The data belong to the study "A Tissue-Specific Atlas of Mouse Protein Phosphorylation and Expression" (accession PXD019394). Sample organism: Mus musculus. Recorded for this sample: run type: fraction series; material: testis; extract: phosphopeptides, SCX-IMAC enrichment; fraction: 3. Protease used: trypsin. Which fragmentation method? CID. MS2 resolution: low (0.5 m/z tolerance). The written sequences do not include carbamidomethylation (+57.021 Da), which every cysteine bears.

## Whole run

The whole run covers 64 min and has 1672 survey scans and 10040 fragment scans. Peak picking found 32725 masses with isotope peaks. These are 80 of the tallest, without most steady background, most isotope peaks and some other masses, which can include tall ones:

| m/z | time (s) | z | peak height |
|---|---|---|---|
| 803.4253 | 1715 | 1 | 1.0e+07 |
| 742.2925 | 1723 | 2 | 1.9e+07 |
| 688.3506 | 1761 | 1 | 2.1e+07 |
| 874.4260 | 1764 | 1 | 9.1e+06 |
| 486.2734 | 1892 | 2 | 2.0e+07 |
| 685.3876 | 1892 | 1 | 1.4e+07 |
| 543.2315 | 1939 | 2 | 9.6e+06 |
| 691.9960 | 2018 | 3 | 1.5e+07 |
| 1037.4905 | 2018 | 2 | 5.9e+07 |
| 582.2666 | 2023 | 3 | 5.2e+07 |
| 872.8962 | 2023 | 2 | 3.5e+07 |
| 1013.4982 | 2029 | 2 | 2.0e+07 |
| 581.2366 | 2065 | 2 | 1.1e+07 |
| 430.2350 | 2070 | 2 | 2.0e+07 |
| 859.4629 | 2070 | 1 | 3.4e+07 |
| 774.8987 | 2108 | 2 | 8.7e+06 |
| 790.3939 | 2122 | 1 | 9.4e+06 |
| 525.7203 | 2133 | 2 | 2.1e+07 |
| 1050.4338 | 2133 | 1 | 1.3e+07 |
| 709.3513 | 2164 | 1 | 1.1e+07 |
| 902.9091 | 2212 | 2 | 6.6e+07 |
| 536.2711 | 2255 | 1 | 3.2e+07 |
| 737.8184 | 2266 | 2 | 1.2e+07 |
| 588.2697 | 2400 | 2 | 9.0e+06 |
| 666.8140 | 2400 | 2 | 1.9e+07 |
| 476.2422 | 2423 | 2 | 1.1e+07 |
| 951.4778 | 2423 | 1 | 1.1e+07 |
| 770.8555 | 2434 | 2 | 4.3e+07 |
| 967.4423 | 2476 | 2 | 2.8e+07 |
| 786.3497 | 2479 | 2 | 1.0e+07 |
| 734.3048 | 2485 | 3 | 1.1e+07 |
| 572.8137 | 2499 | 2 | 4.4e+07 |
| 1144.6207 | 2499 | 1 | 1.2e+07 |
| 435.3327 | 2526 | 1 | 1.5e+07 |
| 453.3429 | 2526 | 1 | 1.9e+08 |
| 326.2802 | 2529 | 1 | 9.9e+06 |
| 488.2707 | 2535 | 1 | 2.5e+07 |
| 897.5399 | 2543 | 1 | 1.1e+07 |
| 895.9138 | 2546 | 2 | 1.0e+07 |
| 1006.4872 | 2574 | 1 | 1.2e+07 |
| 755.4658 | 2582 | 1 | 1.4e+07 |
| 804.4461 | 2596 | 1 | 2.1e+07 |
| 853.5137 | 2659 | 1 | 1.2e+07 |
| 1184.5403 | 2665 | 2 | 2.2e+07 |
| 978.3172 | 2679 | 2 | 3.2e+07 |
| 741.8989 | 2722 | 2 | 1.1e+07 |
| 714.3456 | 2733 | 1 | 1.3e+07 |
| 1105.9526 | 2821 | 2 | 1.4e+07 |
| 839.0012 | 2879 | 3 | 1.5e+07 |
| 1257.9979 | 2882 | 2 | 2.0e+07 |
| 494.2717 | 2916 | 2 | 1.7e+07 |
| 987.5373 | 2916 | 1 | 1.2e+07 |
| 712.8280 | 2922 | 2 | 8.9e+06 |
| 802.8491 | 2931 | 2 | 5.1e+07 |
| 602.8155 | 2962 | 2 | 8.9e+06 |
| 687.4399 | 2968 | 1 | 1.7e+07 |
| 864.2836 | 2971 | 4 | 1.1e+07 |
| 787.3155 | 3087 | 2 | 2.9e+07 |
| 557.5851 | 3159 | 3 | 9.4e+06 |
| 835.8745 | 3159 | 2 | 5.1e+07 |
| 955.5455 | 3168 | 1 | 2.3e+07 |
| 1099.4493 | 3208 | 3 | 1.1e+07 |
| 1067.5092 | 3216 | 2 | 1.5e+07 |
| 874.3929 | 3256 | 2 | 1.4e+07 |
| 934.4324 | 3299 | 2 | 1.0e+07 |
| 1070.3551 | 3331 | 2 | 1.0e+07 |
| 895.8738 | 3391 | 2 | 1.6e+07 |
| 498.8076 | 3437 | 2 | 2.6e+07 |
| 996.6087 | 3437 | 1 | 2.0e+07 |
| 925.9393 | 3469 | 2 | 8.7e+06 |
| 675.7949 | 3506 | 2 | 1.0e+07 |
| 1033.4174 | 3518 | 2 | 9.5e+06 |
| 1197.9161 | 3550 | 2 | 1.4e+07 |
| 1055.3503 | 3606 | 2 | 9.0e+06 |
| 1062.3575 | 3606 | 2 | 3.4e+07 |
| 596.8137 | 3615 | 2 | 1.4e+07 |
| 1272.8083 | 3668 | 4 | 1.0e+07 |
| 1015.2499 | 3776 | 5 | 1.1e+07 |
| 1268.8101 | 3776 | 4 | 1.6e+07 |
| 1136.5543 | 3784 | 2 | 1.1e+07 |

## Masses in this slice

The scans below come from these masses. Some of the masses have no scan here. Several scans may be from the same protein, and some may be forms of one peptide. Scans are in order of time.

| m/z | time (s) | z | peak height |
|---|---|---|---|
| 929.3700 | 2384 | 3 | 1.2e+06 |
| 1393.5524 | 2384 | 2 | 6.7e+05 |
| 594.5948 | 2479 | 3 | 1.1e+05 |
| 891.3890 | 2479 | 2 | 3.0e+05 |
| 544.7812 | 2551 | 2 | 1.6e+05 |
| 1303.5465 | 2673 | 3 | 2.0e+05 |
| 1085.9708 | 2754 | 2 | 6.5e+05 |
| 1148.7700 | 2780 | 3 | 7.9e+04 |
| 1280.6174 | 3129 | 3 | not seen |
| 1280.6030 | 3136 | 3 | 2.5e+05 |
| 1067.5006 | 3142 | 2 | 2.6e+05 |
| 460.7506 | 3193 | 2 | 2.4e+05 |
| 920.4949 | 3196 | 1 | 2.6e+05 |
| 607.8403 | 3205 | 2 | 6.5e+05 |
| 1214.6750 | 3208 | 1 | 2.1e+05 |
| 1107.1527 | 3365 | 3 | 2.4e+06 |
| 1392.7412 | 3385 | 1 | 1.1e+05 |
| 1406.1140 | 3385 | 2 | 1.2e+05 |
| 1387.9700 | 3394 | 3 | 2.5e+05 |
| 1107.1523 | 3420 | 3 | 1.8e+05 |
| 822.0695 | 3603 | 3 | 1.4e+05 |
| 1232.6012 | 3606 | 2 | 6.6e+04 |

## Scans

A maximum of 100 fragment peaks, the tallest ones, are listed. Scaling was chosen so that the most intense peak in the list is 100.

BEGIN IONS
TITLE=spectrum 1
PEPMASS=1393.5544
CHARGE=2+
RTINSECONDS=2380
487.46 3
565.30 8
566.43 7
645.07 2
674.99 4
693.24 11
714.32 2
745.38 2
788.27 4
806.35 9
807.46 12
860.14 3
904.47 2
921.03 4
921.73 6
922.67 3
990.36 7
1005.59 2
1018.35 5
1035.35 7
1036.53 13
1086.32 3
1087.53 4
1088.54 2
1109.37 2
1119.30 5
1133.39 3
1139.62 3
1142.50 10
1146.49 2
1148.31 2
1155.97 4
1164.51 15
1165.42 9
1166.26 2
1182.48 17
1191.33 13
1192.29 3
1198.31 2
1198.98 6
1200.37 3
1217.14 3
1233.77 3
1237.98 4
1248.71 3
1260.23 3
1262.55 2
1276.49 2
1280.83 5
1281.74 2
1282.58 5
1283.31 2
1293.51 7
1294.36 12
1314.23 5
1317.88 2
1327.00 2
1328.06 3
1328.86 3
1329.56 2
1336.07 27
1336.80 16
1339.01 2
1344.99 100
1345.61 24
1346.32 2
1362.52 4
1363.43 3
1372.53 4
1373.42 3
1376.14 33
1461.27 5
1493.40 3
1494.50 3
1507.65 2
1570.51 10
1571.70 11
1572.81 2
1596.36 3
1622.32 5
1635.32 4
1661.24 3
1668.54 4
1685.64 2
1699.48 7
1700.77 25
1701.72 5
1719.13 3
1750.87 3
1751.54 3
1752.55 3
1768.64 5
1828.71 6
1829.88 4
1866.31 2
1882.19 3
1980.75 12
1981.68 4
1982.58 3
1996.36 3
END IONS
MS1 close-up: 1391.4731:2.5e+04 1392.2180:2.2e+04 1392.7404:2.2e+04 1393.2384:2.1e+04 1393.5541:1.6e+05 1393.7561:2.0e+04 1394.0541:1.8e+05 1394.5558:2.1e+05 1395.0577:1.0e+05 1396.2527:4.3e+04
What each peak is: 565.30 (y(5)+) | 693.24 (y(6)+) | 806.35 (y(7)+) | 1035.35 (y(9)+) | 1164.51 (y(10)+) | 1293.51 (y(11)+) | 1570.51 (y(13)+) | 1828.71 (y(15)+) | 1191.33 (y(20)++) | 1087.53 (b(9)+) | 1493.40 (b(12)+) | 1751.54 (b(14)+) | 1980.75 (b(16)+) | 788.27 (y(7)-H2O+) | 1018.35 (y(9)-NH3+) | 1276.49 (y(11)-NH3+) | 860.14 (b(8)-H3PO4+) | 1198.31 (b(10)-H2O+) | 1362.52 (b(11)-NH3+) | 1344.99 (parent-H3PO4++) | 1088.54 (b(9)+ iso1) | 1165.42 (y(10)+ iso1) | 1363.43 (b(11)-NH3+ iso1) | 1494.50 (b(12)+ iso1) | 1571.70 (y(13)+ iso1) | 1752.55 (b(14)+ iso1) | 1829.88 (y(15)+ iso1) | 1981.68 (b(16)+ iso1)
Best candidate: YLEAANS(+79.97)EEEYNEENDIQSESSR
How sure: 98%

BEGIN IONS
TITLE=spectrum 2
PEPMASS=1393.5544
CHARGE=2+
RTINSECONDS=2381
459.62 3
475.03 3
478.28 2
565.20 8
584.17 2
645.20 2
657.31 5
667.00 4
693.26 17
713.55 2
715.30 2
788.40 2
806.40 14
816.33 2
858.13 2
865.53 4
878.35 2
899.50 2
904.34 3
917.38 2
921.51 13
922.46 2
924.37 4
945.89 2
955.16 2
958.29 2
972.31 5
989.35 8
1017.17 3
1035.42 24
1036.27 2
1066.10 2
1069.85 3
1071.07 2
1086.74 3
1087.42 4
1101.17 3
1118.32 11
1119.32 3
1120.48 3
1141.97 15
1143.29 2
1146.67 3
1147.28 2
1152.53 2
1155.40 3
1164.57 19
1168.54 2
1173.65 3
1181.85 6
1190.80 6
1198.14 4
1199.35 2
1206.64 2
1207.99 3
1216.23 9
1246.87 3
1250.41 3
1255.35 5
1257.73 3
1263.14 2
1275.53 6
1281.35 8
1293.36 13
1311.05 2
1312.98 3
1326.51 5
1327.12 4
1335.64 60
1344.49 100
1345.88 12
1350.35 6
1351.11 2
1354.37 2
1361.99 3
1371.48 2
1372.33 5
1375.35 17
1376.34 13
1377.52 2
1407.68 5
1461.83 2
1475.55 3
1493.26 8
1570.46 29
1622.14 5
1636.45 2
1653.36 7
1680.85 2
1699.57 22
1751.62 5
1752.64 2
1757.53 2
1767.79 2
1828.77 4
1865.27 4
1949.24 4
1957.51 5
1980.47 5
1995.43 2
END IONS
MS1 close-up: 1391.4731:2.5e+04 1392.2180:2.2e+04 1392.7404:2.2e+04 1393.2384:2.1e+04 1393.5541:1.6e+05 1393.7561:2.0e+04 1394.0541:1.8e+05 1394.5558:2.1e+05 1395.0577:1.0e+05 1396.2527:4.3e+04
Same precursor as scan 1 and at about the same time. Shared peaks include scan 1's y(5)+, y(6)+, y(7)+, y(9)+, y(10)+, y(11)+, y(13)+ and y(15)+.
What each peak is: 478.28 (y(4)+) | 565.20 (y(5)+) | 693.26 (y(6)+) | 806.40 (y(7)+) | 921.51 (y(8)+) | 1035.42 (y(9)+) | 1164.57 (y(10)+) | 1293.36 (y(11)+) | 1407.68 (y(12)+) | 1570.46 (y(13)+) | 1699.57 (y(14)+) | 1828.77 (y(15)+) | 1155.40 (y(19)++) | 1087.42 (b(9)+) | 1216.23 (b(10)+) | 1493.26 (b(12)+) | 1751.62 (b(14)+) | 1980.47 (b(16)+) | 788.40 (y(7)-H2O+) | 904.34 (y(8)-NH3+) | 1275.53 (y(11)-H2O+) | 1141.97 (y(20)-H3PO4++) | 1206.64 (y(21)-H3PO4++) | 989.35 (b(9)-H3PO4+) | 1118.32 (b(10)-H3PO4+) | 1281.35 (b(11)-H3PO4+) | 1475.55 (b(12)-H2O+) | 1767.79 (b(15)-H3PO4+) | 1344.49 (parent-H3PO4++) | 922.46 (y(8)+ iso1) | 1036.27 (y(9)+ iso1) | 1119.32 (b(10)-H3PO4+ iso1) | 1752.64 (b(14)+ iso1)
Best candidate: YLEAANS(+79.97)EEEYNEENDIQSESSR
How sure: 99%

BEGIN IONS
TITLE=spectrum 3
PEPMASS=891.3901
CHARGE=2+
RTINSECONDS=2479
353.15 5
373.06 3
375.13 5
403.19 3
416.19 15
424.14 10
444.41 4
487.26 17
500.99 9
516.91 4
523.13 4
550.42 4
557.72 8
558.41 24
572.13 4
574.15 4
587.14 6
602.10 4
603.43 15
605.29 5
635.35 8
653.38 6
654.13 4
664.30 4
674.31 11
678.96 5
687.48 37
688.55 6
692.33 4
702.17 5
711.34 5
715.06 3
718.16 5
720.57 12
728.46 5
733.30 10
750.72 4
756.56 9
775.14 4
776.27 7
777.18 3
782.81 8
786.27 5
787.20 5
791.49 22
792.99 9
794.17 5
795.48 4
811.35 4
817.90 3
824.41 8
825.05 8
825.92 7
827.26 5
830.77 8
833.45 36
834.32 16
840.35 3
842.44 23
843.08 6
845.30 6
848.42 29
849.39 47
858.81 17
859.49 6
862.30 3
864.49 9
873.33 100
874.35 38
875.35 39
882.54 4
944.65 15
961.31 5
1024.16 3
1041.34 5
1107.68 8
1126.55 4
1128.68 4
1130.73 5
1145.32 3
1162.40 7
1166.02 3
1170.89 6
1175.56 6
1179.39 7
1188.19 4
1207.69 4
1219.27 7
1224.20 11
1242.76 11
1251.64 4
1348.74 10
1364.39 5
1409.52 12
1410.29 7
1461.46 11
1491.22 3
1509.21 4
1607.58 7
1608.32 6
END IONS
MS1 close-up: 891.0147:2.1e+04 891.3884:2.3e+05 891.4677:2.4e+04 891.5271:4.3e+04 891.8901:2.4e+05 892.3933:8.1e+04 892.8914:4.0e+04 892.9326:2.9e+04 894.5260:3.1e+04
What each peak is: 416.19 (y(3)+) | 487.26 (y(4)+) | 558.41 (y(5)+) | 687.48 (y(6)+) | 786.27 (y(7)+) | 873.33 (y(8)+) | 944.65 (y(9)+) | 1242.76 (y(12)+) | 1409.52 (y(13)+) | 791.49 (y(15)++) | 373.06 (b(4)+) | 1224.20 (b(12)+) | 1607.58 (b(16)+) | 653.38 (b(7)-H3PO4+) | 733.30 (b(7)-H2O+) | 811.35 (b(9)-H3PO4+) | 1126.55 (b(12)-H3PO4+) | 1461.46 (b(15)-H2O+) | 842.44 (parent-H3PO4++) | 688.55 (y(6)+ iso1) | 874.35 (y(8)+ iso1)
Best candidate: EAGDS(+79.97)PNSASVEAALQR
How sure: 98%

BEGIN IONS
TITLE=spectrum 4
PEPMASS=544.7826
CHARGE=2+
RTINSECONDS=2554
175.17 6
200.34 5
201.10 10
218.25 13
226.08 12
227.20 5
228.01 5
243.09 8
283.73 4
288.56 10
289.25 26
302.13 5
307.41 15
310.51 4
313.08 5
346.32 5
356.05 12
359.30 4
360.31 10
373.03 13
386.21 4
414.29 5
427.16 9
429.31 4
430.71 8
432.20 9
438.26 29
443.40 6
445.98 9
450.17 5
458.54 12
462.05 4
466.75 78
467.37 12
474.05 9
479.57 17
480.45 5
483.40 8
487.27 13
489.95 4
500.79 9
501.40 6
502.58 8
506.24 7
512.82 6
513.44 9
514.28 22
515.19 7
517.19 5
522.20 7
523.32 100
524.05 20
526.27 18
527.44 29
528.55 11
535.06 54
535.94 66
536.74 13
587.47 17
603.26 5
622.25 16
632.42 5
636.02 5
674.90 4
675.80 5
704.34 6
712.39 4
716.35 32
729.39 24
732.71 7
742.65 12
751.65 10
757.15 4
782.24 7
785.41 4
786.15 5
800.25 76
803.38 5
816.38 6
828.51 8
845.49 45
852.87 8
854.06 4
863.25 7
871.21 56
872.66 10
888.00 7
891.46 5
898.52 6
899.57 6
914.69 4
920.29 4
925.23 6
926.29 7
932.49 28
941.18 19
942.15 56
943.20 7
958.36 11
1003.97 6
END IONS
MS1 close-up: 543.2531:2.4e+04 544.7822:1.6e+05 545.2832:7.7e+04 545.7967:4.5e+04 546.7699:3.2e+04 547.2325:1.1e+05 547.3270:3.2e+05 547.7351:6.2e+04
What each peak is: 218.25 (y(2)+) | 289.25 (y(3)+) | 360.31 (y(4)+) | 587.47 (y(6)+) | 716.35 (y(7)+) | 845.49 (y(8)+) | 958.36 (y(9)+) | 373.03 (b(3)+) | 729.39 (b(6)+) | 800.25 (b(7)+) | 201.10 (y(2)-NH3+) | 828.51 (y(8)-NH3+) | 226.08 (b(2)-H2O+) | 712.39 (b(6)-NH3+) | 535.94 (parent-H2O++)
Best candidate: (+43.01)-SLEENLAAAK
How sure: 85%

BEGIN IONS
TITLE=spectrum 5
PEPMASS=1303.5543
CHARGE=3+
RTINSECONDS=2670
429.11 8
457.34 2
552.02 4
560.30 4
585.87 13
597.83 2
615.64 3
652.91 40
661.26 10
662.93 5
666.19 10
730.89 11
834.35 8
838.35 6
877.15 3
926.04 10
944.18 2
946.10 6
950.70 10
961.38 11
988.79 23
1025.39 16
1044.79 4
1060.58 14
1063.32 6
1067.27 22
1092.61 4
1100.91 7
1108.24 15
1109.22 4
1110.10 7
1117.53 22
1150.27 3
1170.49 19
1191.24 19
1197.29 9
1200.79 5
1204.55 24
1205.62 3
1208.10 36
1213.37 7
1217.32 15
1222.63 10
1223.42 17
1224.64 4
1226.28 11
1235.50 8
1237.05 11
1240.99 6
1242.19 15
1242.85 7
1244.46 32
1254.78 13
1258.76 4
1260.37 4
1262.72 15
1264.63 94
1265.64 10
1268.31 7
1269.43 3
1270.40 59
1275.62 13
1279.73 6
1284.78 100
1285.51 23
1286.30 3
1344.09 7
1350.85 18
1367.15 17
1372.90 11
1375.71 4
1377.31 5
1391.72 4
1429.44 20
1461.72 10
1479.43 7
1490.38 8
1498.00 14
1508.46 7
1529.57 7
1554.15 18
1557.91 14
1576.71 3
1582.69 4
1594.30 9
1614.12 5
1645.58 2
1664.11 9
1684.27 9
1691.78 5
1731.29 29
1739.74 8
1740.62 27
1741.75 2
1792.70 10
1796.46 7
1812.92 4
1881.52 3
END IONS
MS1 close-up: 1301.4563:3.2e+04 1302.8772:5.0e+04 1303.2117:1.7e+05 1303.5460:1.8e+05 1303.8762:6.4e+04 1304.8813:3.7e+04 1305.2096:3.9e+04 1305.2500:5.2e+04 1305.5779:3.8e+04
What each peak is: 652.91 (y(13)++) | 1375.71 (y(14)+) | 946.10 (y(19)++) | 1117.53 (y(23)++) | 1200.79 (y(24)++) | 1284.78 (y(26)++) | 1264.63 (y(37)+++) | 661.26 (b(5)+) | 1025.39 (b(9)+) | 1226.28 (b(11)+) | 1350.85 (b(26)++) | 1498.00 (b(29)++) | 1740.62 (b(34)++) | 1092.61 (y(11)-H2O+) | 1108.24 (y(23)-H2O++) | 1235.50 (y(26)-H3PO4++) | 1275.62 (y(26)-H2O++) | 1576.71 (b(15)-H3PO4+) | 1731.29 (b(34)-H2O++) | 1739.74 (b(35)-H3PO4++) | 1270.40 (parent-H3PO4+++)
Best candidate: DCS(+79.97)FAYGSGNSLPAS(+79.97)PSSAHSAGYAPPPTGGPCLPPSK via the M+2 peak
How sure: 45%
Close rivals: DCSFAYGS(+79.97)GNSLPAS(+79.97)PSSAHSAGYAPPPTGGPCLPPSK via the M+2 peak - 5%; DCS(+79.97)FAYGSGNSLPASPS(+79.97)SAHSAGYAPPPTGGPCLPPSK via the M+2 peak - 5%; DCSFAYGS(+79.97)GN(+0.98)SLPASPS(+79.97)SAHSAGYAPPPTGGPCLPPSK via the M+1 peak - 5%

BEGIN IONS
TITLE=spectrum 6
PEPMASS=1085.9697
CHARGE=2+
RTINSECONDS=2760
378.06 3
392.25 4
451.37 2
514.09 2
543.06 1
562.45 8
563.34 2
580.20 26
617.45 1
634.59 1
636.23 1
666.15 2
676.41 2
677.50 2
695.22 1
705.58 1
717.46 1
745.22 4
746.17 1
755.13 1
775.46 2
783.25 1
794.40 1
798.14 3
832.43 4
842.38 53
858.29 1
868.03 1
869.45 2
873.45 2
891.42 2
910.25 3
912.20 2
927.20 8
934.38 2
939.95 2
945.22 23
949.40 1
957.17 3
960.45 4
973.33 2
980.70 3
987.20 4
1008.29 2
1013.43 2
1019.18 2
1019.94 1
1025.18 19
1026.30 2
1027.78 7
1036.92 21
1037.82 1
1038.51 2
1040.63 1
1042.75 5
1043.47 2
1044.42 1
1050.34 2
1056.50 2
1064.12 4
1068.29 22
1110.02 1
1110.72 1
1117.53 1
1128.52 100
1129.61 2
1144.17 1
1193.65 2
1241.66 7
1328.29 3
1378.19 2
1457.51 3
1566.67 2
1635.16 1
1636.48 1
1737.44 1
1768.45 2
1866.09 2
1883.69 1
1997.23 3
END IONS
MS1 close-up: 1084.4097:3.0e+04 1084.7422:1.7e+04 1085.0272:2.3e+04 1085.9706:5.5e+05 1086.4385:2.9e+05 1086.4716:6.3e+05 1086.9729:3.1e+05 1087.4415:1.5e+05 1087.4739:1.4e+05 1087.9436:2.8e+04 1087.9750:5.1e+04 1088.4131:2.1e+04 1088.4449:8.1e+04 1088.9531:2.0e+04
What each peak is: 676.41 (y(6)+) | 960.45 (y(9)+) | 1128.52 (y(11)+) | 1241.66 (y(12)+) | 1050.34 (y(19)++) | 1566.67 (b(15)+) | 1883.69 (b(18)+) | 745.22 (b(7)-H3PO4+) | 832.43 (b(8)-H3PO4+) | 912.20 (b(8)-H2O+) | 945.22 (b(9)-H3PO4+) | 1025.18 (b(9)-H2O+) | 1036.92 (parent-H3PO4++) | 746.17 (b(7)-H3PO4+ iso1) | 1026.30 (b(9)-H2O+ iso1) | 1129.61 (y(11)+ iso1)
Best candidate: ACSDS(+79.97)LESIPAGQVASDDLR
How sure: 70%
Close rivals: ACSDSLES(+79.97)IPAGQVASDDLR - 15%; ACS(+79.97)DSLESIPAGQVASDDLR - 10%
These differ only in where the modification sits.

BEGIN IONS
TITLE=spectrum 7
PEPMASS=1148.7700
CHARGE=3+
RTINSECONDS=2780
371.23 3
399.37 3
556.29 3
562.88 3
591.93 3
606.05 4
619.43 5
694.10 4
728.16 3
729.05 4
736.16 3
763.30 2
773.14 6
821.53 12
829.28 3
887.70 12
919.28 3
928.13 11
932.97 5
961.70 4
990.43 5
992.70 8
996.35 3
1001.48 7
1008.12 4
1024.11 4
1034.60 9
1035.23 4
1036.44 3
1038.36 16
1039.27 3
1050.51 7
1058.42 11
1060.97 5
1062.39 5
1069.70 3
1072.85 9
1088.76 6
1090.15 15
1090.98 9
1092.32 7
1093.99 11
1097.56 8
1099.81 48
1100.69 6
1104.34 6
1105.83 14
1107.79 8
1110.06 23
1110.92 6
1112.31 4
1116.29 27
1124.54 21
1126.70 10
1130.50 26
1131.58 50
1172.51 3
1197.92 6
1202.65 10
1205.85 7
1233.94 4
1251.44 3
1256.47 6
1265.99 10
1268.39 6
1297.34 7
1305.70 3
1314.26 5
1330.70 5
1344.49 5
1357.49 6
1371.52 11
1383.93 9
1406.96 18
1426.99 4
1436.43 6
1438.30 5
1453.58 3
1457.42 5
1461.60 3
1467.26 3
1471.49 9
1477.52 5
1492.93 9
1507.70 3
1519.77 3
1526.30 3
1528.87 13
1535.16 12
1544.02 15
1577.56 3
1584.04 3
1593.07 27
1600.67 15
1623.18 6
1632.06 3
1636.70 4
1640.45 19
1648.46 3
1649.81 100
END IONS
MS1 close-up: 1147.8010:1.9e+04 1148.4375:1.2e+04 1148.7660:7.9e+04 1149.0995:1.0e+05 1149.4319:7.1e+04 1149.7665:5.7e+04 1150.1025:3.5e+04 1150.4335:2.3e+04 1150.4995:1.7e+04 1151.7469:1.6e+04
What each peak is: 1034.60 (y(10)+) | 1131.58 (y(19)++) | 1058.42 (b(18)++) | 1371.52 (b(23)++) | 1406.96 (b(24)++) | 1471.49 (b(25)++) | 1528.87 (b(26)++) | 1593.07 (b(28)++) | 1649.81 (b(29)++) | 371.23 (y(4)-NH3+) | 1577.56 (y(14)-H2O+) | 1544.02 (b(28)-H3PO4++) | 1600.67 (b(29)-H3PO4++) | 1116.29 (parent-H3PO4+++)
Best candidate: DDGDEEGLLTHS(+79.97)EEELEHS(+79.97)QDTDAEDGALQ
How sure: 45%
Close rivals: DDGDEEGLLT(+79.97)HSEEELEHS(+79.97)QDTDAEDGALQ - 25%; DDGDEEGLLT(+79.97)HS(+79.97)EEELEHSQDTDAEDGALQ - 5%; DDGDEEGLLTHS(+79.97)EEELEHSQDT(+79.97)DAEDGALQ - 5%
These differ only in where the modification sits.

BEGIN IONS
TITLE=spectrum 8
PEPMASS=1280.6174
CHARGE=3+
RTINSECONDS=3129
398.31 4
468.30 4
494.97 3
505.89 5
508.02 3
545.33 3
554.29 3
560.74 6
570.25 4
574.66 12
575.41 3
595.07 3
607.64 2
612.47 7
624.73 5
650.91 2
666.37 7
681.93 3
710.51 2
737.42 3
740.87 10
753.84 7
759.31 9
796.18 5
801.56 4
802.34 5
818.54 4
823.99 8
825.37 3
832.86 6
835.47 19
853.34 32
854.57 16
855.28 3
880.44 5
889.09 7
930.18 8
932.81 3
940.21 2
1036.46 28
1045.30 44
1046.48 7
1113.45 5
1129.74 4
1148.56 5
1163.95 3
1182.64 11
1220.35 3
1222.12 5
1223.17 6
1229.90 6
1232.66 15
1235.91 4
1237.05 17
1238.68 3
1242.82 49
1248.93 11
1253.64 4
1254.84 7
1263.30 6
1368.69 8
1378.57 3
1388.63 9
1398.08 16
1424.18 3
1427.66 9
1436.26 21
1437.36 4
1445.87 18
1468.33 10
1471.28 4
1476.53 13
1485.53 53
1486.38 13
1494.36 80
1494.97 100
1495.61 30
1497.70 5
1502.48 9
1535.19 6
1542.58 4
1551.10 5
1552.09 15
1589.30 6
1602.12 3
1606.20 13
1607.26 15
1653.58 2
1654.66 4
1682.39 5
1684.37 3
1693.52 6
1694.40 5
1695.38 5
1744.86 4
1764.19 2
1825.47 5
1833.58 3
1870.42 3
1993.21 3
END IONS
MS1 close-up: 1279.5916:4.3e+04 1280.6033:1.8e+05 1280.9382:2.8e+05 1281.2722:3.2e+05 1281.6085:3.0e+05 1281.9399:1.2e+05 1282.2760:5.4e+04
What each peak is: 574.66 (y(10)++) | 1248.93 (y(11)+) | 759.31 (y(13)++) | 889.09 (y(15)++) | 1045.30 (y(19)++) | 1229.90 (y(22)++) | 1368.69 (y(24)++) | 1445.87 (y(26)++) | 1494.36 (y(27)++) | 1551.10 (y(28)++) | 612.47 (b(7)+) | 853.34 (b(9)+) | 1424.18 (b(28)++) | 1833.58 (b(35)++) | 818.54 (y(6)-NH3+) | 1129.74 (y(10)-H2O+) | 1485.53 (y(27)-H2O++) | 835.47 (y(6)+ or b(9)-H2O+) | 1036.46 (y(19)-H2O++ or y(19)-NH3++) | 1606.20 (y(29)-H2O++ or y(29)-NH3++)
Best candidate: VALGDGVQLPPGDYS(+79.97)TTPGGTLFST(+79.97)TPGGTRIIYDR
How sure: 20%
Close rivals: VALGDGVQLPPGDYS(+79.97)TTPGGTLFSTT(+79.97)PGGTRIIYDR - 20%; VALGDGVQLPPGDYS(+79.97)TTPGGTLFS(+79.97)TTPGGTRIIYDR - 15%; VALGDGVQLPPGDYST(+79.97)TPGGTLFST(+79.97)TPGGTRIIYDR - 5%
These differ only in where the modification sits.

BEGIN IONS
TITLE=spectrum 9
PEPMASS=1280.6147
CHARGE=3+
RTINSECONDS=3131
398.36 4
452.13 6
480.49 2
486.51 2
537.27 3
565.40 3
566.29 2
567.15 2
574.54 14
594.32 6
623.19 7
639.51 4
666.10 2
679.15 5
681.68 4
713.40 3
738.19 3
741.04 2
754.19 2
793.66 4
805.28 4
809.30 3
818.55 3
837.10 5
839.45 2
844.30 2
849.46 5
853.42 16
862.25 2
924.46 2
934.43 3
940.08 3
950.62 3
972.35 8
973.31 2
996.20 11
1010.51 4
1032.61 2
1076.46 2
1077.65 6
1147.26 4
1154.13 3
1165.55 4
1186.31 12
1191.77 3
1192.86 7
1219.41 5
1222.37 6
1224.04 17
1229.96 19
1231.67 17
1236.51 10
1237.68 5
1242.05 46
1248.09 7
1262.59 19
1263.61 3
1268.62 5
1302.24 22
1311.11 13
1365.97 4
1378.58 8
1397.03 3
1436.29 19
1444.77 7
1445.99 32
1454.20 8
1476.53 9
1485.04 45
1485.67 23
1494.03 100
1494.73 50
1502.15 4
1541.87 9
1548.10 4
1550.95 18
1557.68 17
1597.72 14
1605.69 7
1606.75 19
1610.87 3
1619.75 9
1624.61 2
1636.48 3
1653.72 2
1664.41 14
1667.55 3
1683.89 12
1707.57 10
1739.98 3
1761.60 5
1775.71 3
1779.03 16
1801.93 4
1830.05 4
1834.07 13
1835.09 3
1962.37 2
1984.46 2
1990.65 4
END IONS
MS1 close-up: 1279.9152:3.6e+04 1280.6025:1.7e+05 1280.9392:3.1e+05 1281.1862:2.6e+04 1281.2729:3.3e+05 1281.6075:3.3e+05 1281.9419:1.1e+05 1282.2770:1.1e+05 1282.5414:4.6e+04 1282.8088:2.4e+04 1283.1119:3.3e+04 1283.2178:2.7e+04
What each peak is: 574.54 (y(10)++) | 1229.96 (y(22)++) | 1311.11 (y(23)++) | 1445.99 (y(26)++) | 1494.03 (y(27)++) | 1550.95 (y(28)++) | 1664.41 (y(30)++) | 1779.03 (y(33)++) | 1224.04 (y(34)+++) | 853.42 (b(9)+) | 950.62 (b(10)+) | 818.55 (y(6)-NH3+) | 1262.59 (y(23)-H3PO4++) | 1302.24 (y(23)-H2O++) | 1485.04 (y(27)-H2O++) | 1541.87 (y(28)-H2O++) | 1683.89 (y(31)-H2O++) | 594.32 (b(7)-H2O+) | 1653.72 (b(17)-H3PO4+) | 1454.20 (b(30)-H3PO4++) | 996.20 (y(19)-H3PO4++ or y(18)++) | 1186.31 (y(21)++ or y(33)+++)
Best candidate: VALGDGVQLPPGDYSTT(+79.97)PGGTLFSTT(+79.97)PGGTRIIYDR
How sure: 20%
Close rivals: VALGDGVQLPPGDYST(+79.97)TPGGTLFSTT(+79.97)PGGTRIIYDR - 10%; VALGDGVQLPPGDYSTT(+79.97)PGGTLFS(+79.97)TTPGGTRIIYDR - 10%; VALGDGVQLPPGDYSTT(+79.97)PGGTLFST(+79.97)TPGGTRIIYDR - 5%
These differ only in where the modification sits.

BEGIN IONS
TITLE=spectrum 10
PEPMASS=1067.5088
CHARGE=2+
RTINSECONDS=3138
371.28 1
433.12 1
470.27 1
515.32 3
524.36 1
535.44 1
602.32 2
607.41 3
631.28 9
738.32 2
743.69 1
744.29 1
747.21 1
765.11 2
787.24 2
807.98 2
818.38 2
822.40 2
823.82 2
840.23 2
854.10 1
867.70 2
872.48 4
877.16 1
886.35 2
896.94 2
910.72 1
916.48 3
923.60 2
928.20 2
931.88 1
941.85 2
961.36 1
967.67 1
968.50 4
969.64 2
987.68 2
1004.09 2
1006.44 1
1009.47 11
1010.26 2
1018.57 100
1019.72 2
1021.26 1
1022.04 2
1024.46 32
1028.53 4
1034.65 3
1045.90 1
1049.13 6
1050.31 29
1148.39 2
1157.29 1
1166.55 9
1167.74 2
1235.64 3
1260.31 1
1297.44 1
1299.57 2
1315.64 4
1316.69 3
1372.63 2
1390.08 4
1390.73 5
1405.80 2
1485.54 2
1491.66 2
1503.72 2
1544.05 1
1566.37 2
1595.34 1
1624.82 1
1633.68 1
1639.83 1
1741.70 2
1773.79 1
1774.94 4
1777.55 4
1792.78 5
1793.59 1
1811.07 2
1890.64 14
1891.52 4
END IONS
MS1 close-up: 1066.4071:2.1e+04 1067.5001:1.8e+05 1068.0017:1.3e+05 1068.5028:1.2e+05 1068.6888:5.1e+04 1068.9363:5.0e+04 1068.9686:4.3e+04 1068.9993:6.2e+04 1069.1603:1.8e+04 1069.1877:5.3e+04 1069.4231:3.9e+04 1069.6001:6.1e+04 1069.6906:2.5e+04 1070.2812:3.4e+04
What each peak is: 607.41 (y(5)+) | 1390.73 (y(12)+) | 1503.72 (y(13)+) | 916.48 (y(16)++) | 631.28 (b(5)+) | 1777.55 (b(15)+) | 1890.64 (b(16)+) | 1235.64 (y(11)-H3PO4+) | 1315.64 (y(11)-H2O+) | 1405.80 (y(13)-H3PO4+) | 807.98 (y(14)-H2O++) | 867.70 (y(16)-H3PO4++) | 1148.39 (b(10)-H2O+) | 1792.78 (b(16)-H3PO4+) | 1166.55 (b(10)+ or y(10)+) | 1018.57 (parent-H3PO4++) | 1793.59 (b(16)-H3PO4+ iso1) | 1891.52 (b(16)+ iso1)
Best candidate: (+42.01)-MEAQELGS(+79.97)PTPTYHLLPK
How sure: 80%
Close rivals: (+42.01)-MEAQELGSPT(+79.97)PTYHLLPK - 15%
These differ only in where the modification sits.

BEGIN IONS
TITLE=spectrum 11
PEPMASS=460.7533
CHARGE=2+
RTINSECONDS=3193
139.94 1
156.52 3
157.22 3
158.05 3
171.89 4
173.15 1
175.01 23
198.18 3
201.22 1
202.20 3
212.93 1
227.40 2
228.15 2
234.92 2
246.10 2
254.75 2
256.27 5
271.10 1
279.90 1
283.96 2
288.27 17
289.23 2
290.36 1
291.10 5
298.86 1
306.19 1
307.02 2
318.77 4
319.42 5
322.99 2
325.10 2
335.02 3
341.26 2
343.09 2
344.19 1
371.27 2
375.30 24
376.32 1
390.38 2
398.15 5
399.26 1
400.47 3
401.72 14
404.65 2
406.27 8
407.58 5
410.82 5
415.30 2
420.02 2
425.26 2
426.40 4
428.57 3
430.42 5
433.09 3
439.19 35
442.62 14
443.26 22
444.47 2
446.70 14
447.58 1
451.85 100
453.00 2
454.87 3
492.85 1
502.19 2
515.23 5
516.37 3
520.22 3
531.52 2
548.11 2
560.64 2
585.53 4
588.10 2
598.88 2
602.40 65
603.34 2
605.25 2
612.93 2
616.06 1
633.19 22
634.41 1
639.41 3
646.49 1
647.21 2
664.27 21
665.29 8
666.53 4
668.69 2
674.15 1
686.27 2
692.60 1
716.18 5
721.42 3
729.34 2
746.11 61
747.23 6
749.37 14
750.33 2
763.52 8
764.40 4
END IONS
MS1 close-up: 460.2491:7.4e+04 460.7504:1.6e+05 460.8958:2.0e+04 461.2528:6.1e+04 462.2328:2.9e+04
What each peak is: 175.01 (y(1)+) | 288.27 (y(2)+) | 515.23 (y(4)+) | 602.40 (y(5)+) | 749.37 (y(6)+) | 375.30 (y(6)++) | 171.89 (b(2)+) | 406.27 (b(4)+) | 520.22 (b(5)+) | 633.19 (b(6)+) | 746.11 (b(7)+) | 158.05 (y(1)-NH3+) | 401.72 (y(7)-H2O++) | 729.34 (b(7)-NH3+) | 291.10 (a(3)+) | 451.85 (parent-H2O++) | 603.34 (y(5)+ iso1) | 747.23 (b(7)+ iso1) | 750.33 (y(6)+ iso1)
Best candidate: (+43.01)-GAFSNILR
How sure: 90%

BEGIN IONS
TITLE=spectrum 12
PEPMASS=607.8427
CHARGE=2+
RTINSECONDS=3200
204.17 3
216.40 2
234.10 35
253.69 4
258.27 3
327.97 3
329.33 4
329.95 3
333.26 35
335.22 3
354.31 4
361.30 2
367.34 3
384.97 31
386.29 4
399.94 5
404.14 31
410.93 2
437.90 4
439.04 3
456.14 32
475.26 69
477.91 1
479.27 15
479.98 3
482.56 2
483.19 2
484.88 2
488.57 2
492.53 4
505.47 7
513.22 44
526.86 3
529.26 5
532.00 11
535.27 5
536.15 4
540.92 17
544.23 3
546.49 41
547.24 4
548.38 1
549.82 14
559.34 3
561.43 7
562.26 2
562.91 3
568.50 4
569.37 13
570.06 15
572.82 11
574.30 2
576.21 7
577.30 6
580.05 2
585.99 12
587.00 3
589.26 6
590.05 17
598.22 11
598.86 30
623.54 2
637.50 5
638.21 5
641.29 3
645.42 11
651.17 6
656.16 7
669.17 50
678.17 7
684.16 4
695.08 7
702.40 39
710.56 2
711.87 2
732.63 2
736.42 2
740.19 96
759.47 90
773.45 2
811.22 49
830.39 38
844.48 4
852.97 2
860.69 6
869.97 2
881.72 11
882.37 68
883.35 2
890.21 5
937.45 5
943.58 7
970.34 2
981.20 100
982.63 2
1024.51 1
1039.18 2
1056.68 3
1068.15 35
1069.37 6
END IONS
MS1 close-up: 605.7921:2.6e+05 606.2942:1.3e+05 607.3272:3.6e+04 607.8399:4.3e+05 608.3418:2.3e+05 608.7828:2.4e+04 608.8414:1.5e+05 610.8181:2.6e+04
What each peak is: 234.10 (y(2)+) | 333.26 (y(3)+) | 404.14 (y(4)+) | 475.26 (y(5)+) | 546.49 (y(6)+) | 645.42 (y(7)+) | 702.40 (y(8)+) | 759.47 (y(9)+) | 830.39 (y(10)+) | 943.58 (y(11)+) | 1056.68 (y(12)+) | 384.97 (b(3)+) | 456.14 (b(4)+) | 513.22 (b(5)+) | 570.06 (b(6)+) | 669.17 (b(7)+) | 740.19 (b(8)+) | 811.22 (b(9)+) | 882.37 (b(10)+) | 981.20 (b(11)+) | 651.17 (b(7)-H2O+) | 598.86 (parent-H2O++) | 883.35 (b(10)+ iso1)
Best candidate: (+43.01)-DLLAGGVAAAVSK
How sure: 90%

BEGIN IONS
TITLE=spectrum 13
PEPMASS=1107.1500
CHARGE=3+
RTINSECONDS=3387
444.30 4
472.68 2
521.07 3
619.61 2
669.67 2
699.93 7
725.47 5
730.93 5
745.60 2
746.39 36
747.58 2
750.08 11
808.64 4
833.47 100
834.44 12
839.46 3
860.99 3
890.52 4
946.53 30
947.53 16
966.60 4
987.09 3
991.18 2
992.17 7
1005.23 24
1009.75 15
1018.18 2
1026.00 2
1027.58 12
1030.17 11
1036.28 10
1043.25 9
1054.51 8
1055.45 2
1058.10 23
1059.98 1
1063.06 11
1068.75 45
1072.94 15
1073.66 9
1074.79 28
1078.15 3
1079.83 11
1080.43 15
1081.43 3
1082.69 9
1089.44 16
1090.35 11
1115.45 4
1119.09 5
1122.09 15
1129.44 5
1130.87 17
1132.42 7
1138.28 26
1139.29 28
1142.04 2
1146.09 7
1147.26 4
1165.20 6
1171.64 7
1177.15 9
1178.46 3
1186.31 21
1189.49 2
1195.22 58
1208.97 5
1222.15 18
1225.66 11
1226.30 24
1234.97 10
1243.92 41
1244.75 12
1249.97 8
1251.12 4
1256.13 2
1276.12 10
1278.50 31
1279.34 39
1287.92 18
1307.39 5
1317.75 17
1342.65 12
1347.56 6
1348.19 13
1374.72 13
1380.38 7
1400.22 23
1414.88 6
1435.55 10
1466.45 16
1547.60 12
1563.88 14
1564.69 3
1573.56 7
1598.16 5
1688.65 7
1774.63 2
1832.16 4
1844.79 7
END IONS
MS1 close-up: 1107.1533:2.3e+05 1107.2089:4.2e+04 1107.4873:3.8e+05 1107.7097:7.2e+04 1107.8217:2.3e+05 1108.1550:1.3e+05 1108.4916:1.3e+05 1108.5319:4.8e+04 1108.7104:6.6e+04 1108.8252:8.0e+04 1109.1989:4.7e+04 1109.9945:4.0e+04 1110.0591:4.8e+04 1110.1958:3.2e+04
What each peak is: 746.39 (y(6)+) | 833.47 (y(7)+) | 946.53 (y(8)+) | 1435.55 (y(26)++) | 1547.60 (y(28)++) | 1243.92 (b(23)++) | 1287.92 (b(24)++) | 1400.22 (b(26)++) | 1342.65 (y(25)-H3PO4++) | 1122.09 (b(21)-H2O++) | 1195.22 (b(23)-H3PO4++) | 1234.97 (b(23)-H2O++) | 1278.50 (b(24)-H2O++) | 1130.87 (b(21)++ or y(10)+) | 1074.79 (parent-H3PO4+++) | 747.58 (y(6)+ iso1) | 834.44 (y(7)+ iso1)
Best candidate: LLGS(+79.97)SDDLSSDSEGHIAEES(+79.97)ALLSPQQAFR
How sure: 20%
Close rivals: LLGSS(+79.97)DDLSSDSEGHIAEES(+79.97)ALLSPQQAFR - 20%; LLGS(+79.97)SDDLSSDS(+79.97)EGHIAEESALLSPQQAFR - 10%; LLGSS(+79.97)DDLSSDS(+79.97)EGHIAEESALLSPQQAFR - 10%
These differ only in where the modification sits.

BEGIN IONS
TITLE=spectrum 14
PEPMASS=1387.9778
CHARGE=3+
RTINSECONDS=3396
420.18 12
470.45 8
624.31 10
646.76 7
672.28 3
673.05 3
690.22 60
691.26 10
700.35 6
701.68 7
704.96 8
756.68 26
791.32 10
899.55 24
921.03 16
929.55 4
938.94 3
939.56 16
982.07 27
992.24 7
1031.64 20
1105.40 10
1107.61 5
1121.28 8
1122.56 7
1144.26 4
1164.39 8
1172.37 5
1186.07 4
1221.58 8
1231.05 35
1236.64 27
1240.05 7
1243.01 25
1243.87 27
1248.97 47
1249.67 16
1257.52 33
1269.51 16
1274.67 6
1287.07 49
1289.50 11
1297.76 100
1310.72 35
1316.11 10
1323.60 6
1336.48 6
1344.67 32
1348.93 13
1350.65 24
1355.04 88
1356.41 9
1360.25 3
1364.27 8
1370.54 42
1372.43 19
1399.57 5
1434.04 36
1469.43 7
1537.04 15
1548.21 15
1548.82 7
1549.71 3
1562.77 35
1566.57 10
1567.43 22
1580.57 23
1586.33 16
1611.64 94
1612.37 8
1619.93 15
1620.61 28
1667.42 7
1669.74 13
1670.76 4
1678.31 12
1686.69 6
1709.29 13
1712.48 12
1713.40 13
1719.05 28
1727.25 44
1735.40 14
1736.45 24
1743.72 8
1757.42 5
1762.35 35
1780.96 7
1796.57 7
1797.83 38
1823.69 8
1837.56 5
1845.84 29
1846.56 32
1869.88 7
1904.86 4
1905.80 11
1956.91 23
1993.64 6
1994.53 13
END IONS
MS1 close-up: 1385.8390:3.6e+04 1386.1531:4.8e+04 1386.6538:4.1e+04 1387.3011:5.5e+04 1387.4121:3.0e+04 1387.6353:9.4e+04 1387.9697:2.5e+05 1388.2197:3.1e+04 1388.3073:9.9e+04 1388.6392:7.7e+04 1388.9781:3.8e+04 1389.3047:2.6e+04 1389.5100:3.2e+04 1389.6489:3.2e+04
What each peak is: 690.22 (y(6)+) | 756.68 (y(13)++) | 1172.37 (y(20)++) | 1248.97 (y(22)++) | 1297.76 (y(23)++) | 1434.04 (y(25)++) | 1562.77 (y(27)++) | 1611.64 (y(28)++) | 1845.84 (y(33)++) | 1287.07 (y(35)+++) | 1310.72 (y(36)+++) | 939.56 (b(10)+) | 1164.39 (b(12)+) | 1566.57 (b(15)+) | 1678.31 (b(31)++) | 1993.64 (b(37)++) | 672.28 (y(6)-H2O+) | 982.07 (y(18)-H3PO4++) | 1240.05 (y(22)-H2O++) | 1709.29 (y(30)-H2O++) | 1548.82 (b(15)-H2O+) | 1316.11 (b(25)-H2O++) | 1619.93 (b(30)-H2O++) | 1686.69 (b(32)-H3PO4++) | 1735.40 (b(33)-H3PO4++) | 470.45 (b(10)++ or b(5)+) | 1231.05 (b(23)++ or y(33)+++) | 1355.04 (parent-H3PO4+++) | 691.26 (y(6)+ iso1)
Best candidate: TEAPAPASTIPQESWPGPTT(+79.97)PS(+79.97)PTSRPPWAVDPAFAER via the M+2 peak
How sure: 25%
Close rivals: TEAPAPASTIPQESWPGPTT(+79.97)PSPT(+79.97)SRPPWAVDPAFAER via the M+2 peak - 10%; TEAPAPASTIPQESWPGPTT(+79.97)PSPTS(+79.97)RPPWAVDPAFAER via the M+2 peak - 10%; TEAPAPASTIPQ(+0.98)ESWPGPTT(+79.97)PSPTS(+79.97)RPPWAVDPAFAER via the M+1 peak - 5%

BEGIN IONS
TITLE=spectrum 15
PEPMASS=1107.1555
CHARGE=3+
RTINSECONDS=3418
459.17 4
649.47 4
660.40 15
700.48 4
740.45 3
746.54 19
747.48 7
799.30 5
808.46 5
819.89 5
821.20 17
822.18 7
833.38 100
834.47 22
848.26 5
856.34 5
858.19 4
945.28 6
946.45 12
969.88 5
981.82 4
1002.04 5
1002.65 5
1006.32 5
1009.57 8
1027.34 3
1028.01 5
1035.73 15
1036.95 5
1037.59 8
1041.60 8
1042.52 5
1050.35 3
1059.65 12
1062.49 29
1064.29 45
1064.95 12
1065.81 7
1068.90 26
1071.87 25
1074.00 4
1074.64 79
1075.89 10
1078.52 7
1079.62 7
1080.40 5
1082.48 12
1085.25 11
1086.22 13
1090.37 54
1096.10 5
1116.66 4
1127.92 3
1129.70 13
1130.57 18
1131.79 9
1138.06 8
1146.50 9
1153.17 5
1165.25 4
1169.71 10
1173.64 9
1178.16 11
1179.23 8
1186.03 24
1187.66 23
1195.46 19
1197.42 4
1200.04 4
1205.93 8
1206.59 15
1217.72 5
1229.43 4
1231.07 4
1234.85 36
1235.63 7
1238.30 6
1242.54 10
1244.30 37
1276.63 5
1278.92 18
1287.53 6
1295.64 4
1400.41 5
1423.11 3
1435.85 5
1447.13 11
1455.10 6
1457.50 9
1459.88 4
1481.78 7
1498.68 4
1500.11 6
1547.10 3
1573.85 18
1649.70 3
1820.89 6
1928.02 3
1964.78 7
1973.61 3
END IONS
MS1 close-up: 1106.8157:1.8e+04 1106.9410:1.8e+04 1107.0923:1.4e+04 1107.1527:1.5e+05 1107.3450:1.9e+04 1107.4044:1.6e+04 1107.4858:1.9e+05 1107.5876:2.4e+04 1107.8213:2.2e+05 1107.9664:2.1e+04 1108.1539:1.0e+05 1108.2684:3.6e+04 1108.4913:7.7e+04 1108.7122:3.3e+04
What each peak is: 649.47 (y(5)+) | 746.54 (y(6)+) | 833.38 (y(7)+) | 946.45 (y(8)+) | 1059.65 (y(9)+) | 1130.57 (y(10)+) | 1217.72 (y(11)+) | 1035.73 (y(19)++) | 1276.63 (y(23)++) | 1547.10 (y(28)++) | 1973.61 (b(18)+) | 1187.66 (b(22)++) | 1244.30 (b(23)++) | 1041.60 (y(9)-H2O+) | 1195.46 (b(23)-H3PO4++) | 1234.85 (b(23)-H2O++) | 1074.64 (parent-H3PO4+++) | 747.48 (y(6)+ iso1) | 834.47 (y(7)+ iso1)
Best candidate: LLGS(+79.97)SDDLSS(+79.97)DSEGHIAEESALLSPQQAFR
How sure: 20%
Close rivals: LLGSS(+79.97)DDLSS(+79.97)DSEGHIAEESALLSPQQAFR - 20%; LLGS(+79.97)SDDLS(+79.97)SDSEGHIAEESALLSPQQAFR - 15%; LLGSS(+79.97)DDLS(+79.97)SDSEGHIAEESALLSPQQAFR - 15%
These differ only in where the modification sits.

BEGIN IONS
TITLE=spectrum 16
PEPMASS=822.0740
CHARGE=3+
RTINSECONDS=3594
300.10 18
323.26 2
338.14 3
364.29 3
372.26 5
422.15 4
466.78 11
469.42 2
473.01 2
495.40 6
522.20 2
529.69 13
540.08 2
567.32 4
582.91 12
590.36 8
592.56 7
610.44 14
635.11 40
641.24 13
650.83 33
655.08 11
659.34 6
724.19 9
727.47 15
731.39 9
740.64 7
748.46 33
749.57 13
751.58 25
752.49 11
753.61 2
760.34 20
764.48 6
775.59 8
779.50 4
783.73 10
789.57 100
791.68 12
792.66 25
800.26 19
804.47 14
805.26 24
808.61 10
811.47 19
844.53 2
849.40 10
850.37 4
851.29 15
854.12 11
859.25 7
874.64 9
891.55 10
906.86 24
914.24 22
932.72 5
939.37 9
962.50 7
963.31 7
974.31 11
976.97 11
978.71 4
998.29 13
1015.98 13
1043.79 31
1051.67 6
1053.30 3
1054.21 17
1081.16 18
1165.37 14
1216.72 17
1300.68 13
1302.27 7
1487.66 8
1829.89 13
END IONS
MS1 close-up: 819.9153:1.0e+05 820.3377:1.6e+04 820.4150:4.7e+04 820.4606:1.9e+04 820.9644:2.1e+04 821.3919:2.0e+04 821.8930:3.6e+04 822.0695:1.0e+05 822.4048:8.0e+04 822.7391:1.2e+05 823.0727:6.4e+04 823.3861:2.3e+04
What each peak is: 635.11 (y(5)+) | 748.46 (y(6)+) | 849.40 (y(7)+) | 962.50 (y(8)+) | 582.91 (y(10)++) | 1487.66 (y(13)+) | 963.31 (y(17)++) | 469.42 (b(6)+) | 760.34 (b(9)+) | 1300.68 (b(14)+) | 650.83 (b(14)++) | 808.61 (b(17)++) | 859.25 (b(18)++) | 1829.89 (b(19)+) | 731.39 (y(6)-NH3+) | 590.36 (y(11)-H3PO4++) | 775.59 (y(14)-H3PO4++) | 914.24 (y(17)-H3PO4++) | 522.20 (b(7)-H2O+) | 751.58 (y(7)-H3PO4+ or b(16)++) | 998.29 (y(18)++ or b(21)-H3PO4++) | 789.57 (parent-H3PO4+++) | 749.57 (y(6)+ iso1) | 850.37 (y(7)+ iso1)
Best candidate: GPAAATAGYGCPLLSDLTLS(+79.97)PVPR
How sure: 90%

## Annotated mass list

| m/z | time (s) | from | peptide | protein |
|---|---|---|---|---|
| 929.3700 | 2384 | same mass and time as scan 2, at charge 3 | YLEAANS(+79.97)EEEYNEENDIQSESSR | Ott |
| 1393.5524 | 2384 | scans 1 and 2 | YLEAANS(+79.97)EEEYNEENDIQSESSR | Ott |
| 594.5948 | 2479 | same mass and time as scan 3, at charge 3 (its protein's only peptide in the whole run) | EAGDS(+79.97)PNSASVEAALQR | Brat1 (rests on one peptide) |
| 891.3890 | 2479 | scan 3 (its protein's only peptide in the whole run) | EAGDS(+79.97)PNSASVEAALQR | Brat1 (rests on one peptide) |
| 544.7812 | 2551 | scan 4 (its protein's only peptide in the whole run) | (+43.01)-SLEENLAAAK | Lztfl1 (rests on one peptide) |
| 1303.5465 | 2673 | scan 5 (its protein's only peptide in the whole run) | DCS(+79.97)FAYGSGNSLPAS(+79.97)PSSAHSAGYAPPPTGGPCLPPSK via the M+2 peak (only a guess) | Ahdc1, if the peptide is right (rests on one peptide) |
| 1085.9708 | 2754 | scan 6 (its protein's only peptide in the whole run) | ACSDS(+79.97)LESIPAGQVASDDLR (site uncertain) | Nisch (rests on one peptide) |
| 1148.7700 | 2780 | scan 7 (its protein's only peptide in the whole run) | DDGDEEGLLTHS(+79.97)EEELEHS(+79.97)QDTDAEDGALQ (site uncertain) | Raly (rests on one peptide) |
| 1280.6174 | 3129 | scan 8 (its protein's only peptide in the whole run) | VALGDGVQLPPGDYS(+79.97)TTPGGTLFST(+79.97)TPGGTRIIYDR (only a guess) | Eif4ebp1, if the peptide is right (rests on one peptide) |
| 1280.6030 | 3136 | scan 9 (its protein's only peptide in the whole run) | VALGDGVQLPPGDYSTT(+79.97)PGGTLFSTT(+79.97)PGGTRIIYDR (only a guess) | Eif4ebp1, if the peptide is right (rests on one peptide) |
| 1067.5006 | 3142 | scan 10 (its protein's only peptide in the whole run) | (+42.01)-MEAQELGS(+79.97)PTPTYHLLPK (site uncertain) | Slc7a6 (rests on one peptide) |
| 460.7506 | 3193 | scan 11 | (+43.01)-GAFSNILR | Slc25a31 |
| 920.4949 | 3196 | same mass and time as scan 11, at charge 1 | (+43.01)-GAFSNILR | Slc25a31 |
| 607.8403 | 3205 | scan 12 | (+43.01)-DLLAGGVAAAVSK | Slc25a31 |
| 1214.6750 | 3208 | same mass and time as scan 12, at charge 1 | (+43.01)-DLLAGGVAAAVSK | Slc25a31 |
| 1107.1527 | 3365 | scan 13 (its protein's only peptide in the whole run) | LLGS(+79.97)SDDLSSDSEGHIAEES(+79.97)ALLSPQQAFR (only a guess) | Tbc1d1, if the peptide is right (rests on one peptide) |
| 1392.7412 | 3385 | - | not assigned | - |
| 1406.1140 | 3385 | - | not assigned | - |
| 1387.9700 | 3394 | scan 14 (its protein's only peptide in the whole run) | TEAPAPASTIPQESWPGPTT(+79.97)PS(+79.97)PTSRPPWAVDPAFAER via the M+2 peak (only a guess) | Pdlim7, if the peptide is right (rests on one peptide) |
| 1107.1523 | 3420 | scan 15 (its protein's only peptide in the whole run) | LLGS(+79.97)SDDLSS(+79.97)DSEGHIAEESALLSPQQAFR (only a guess) | Tbc1d1, if the peptide is right (rests on one peptide) |
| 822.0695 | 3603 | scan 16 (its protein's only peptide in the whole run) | GPAAATAGYGCPLLSDLTLS(+79.97)PVPR | Ahdc1 (rests on one peptide) |
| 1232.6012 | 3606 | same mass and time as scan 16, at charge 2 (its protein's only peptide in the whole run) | GPAAATAGYGCPLLSDLTLS(+79.97)PVPR | Ahdc1 (rests on one peptide) |

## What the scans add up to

- Scans 11 and 12: 2 peptides of ADP/ATP translocase 4 (Slc25a31, Q3V132). These scans cover residues 24-36 and 284-291 of its 320 residues.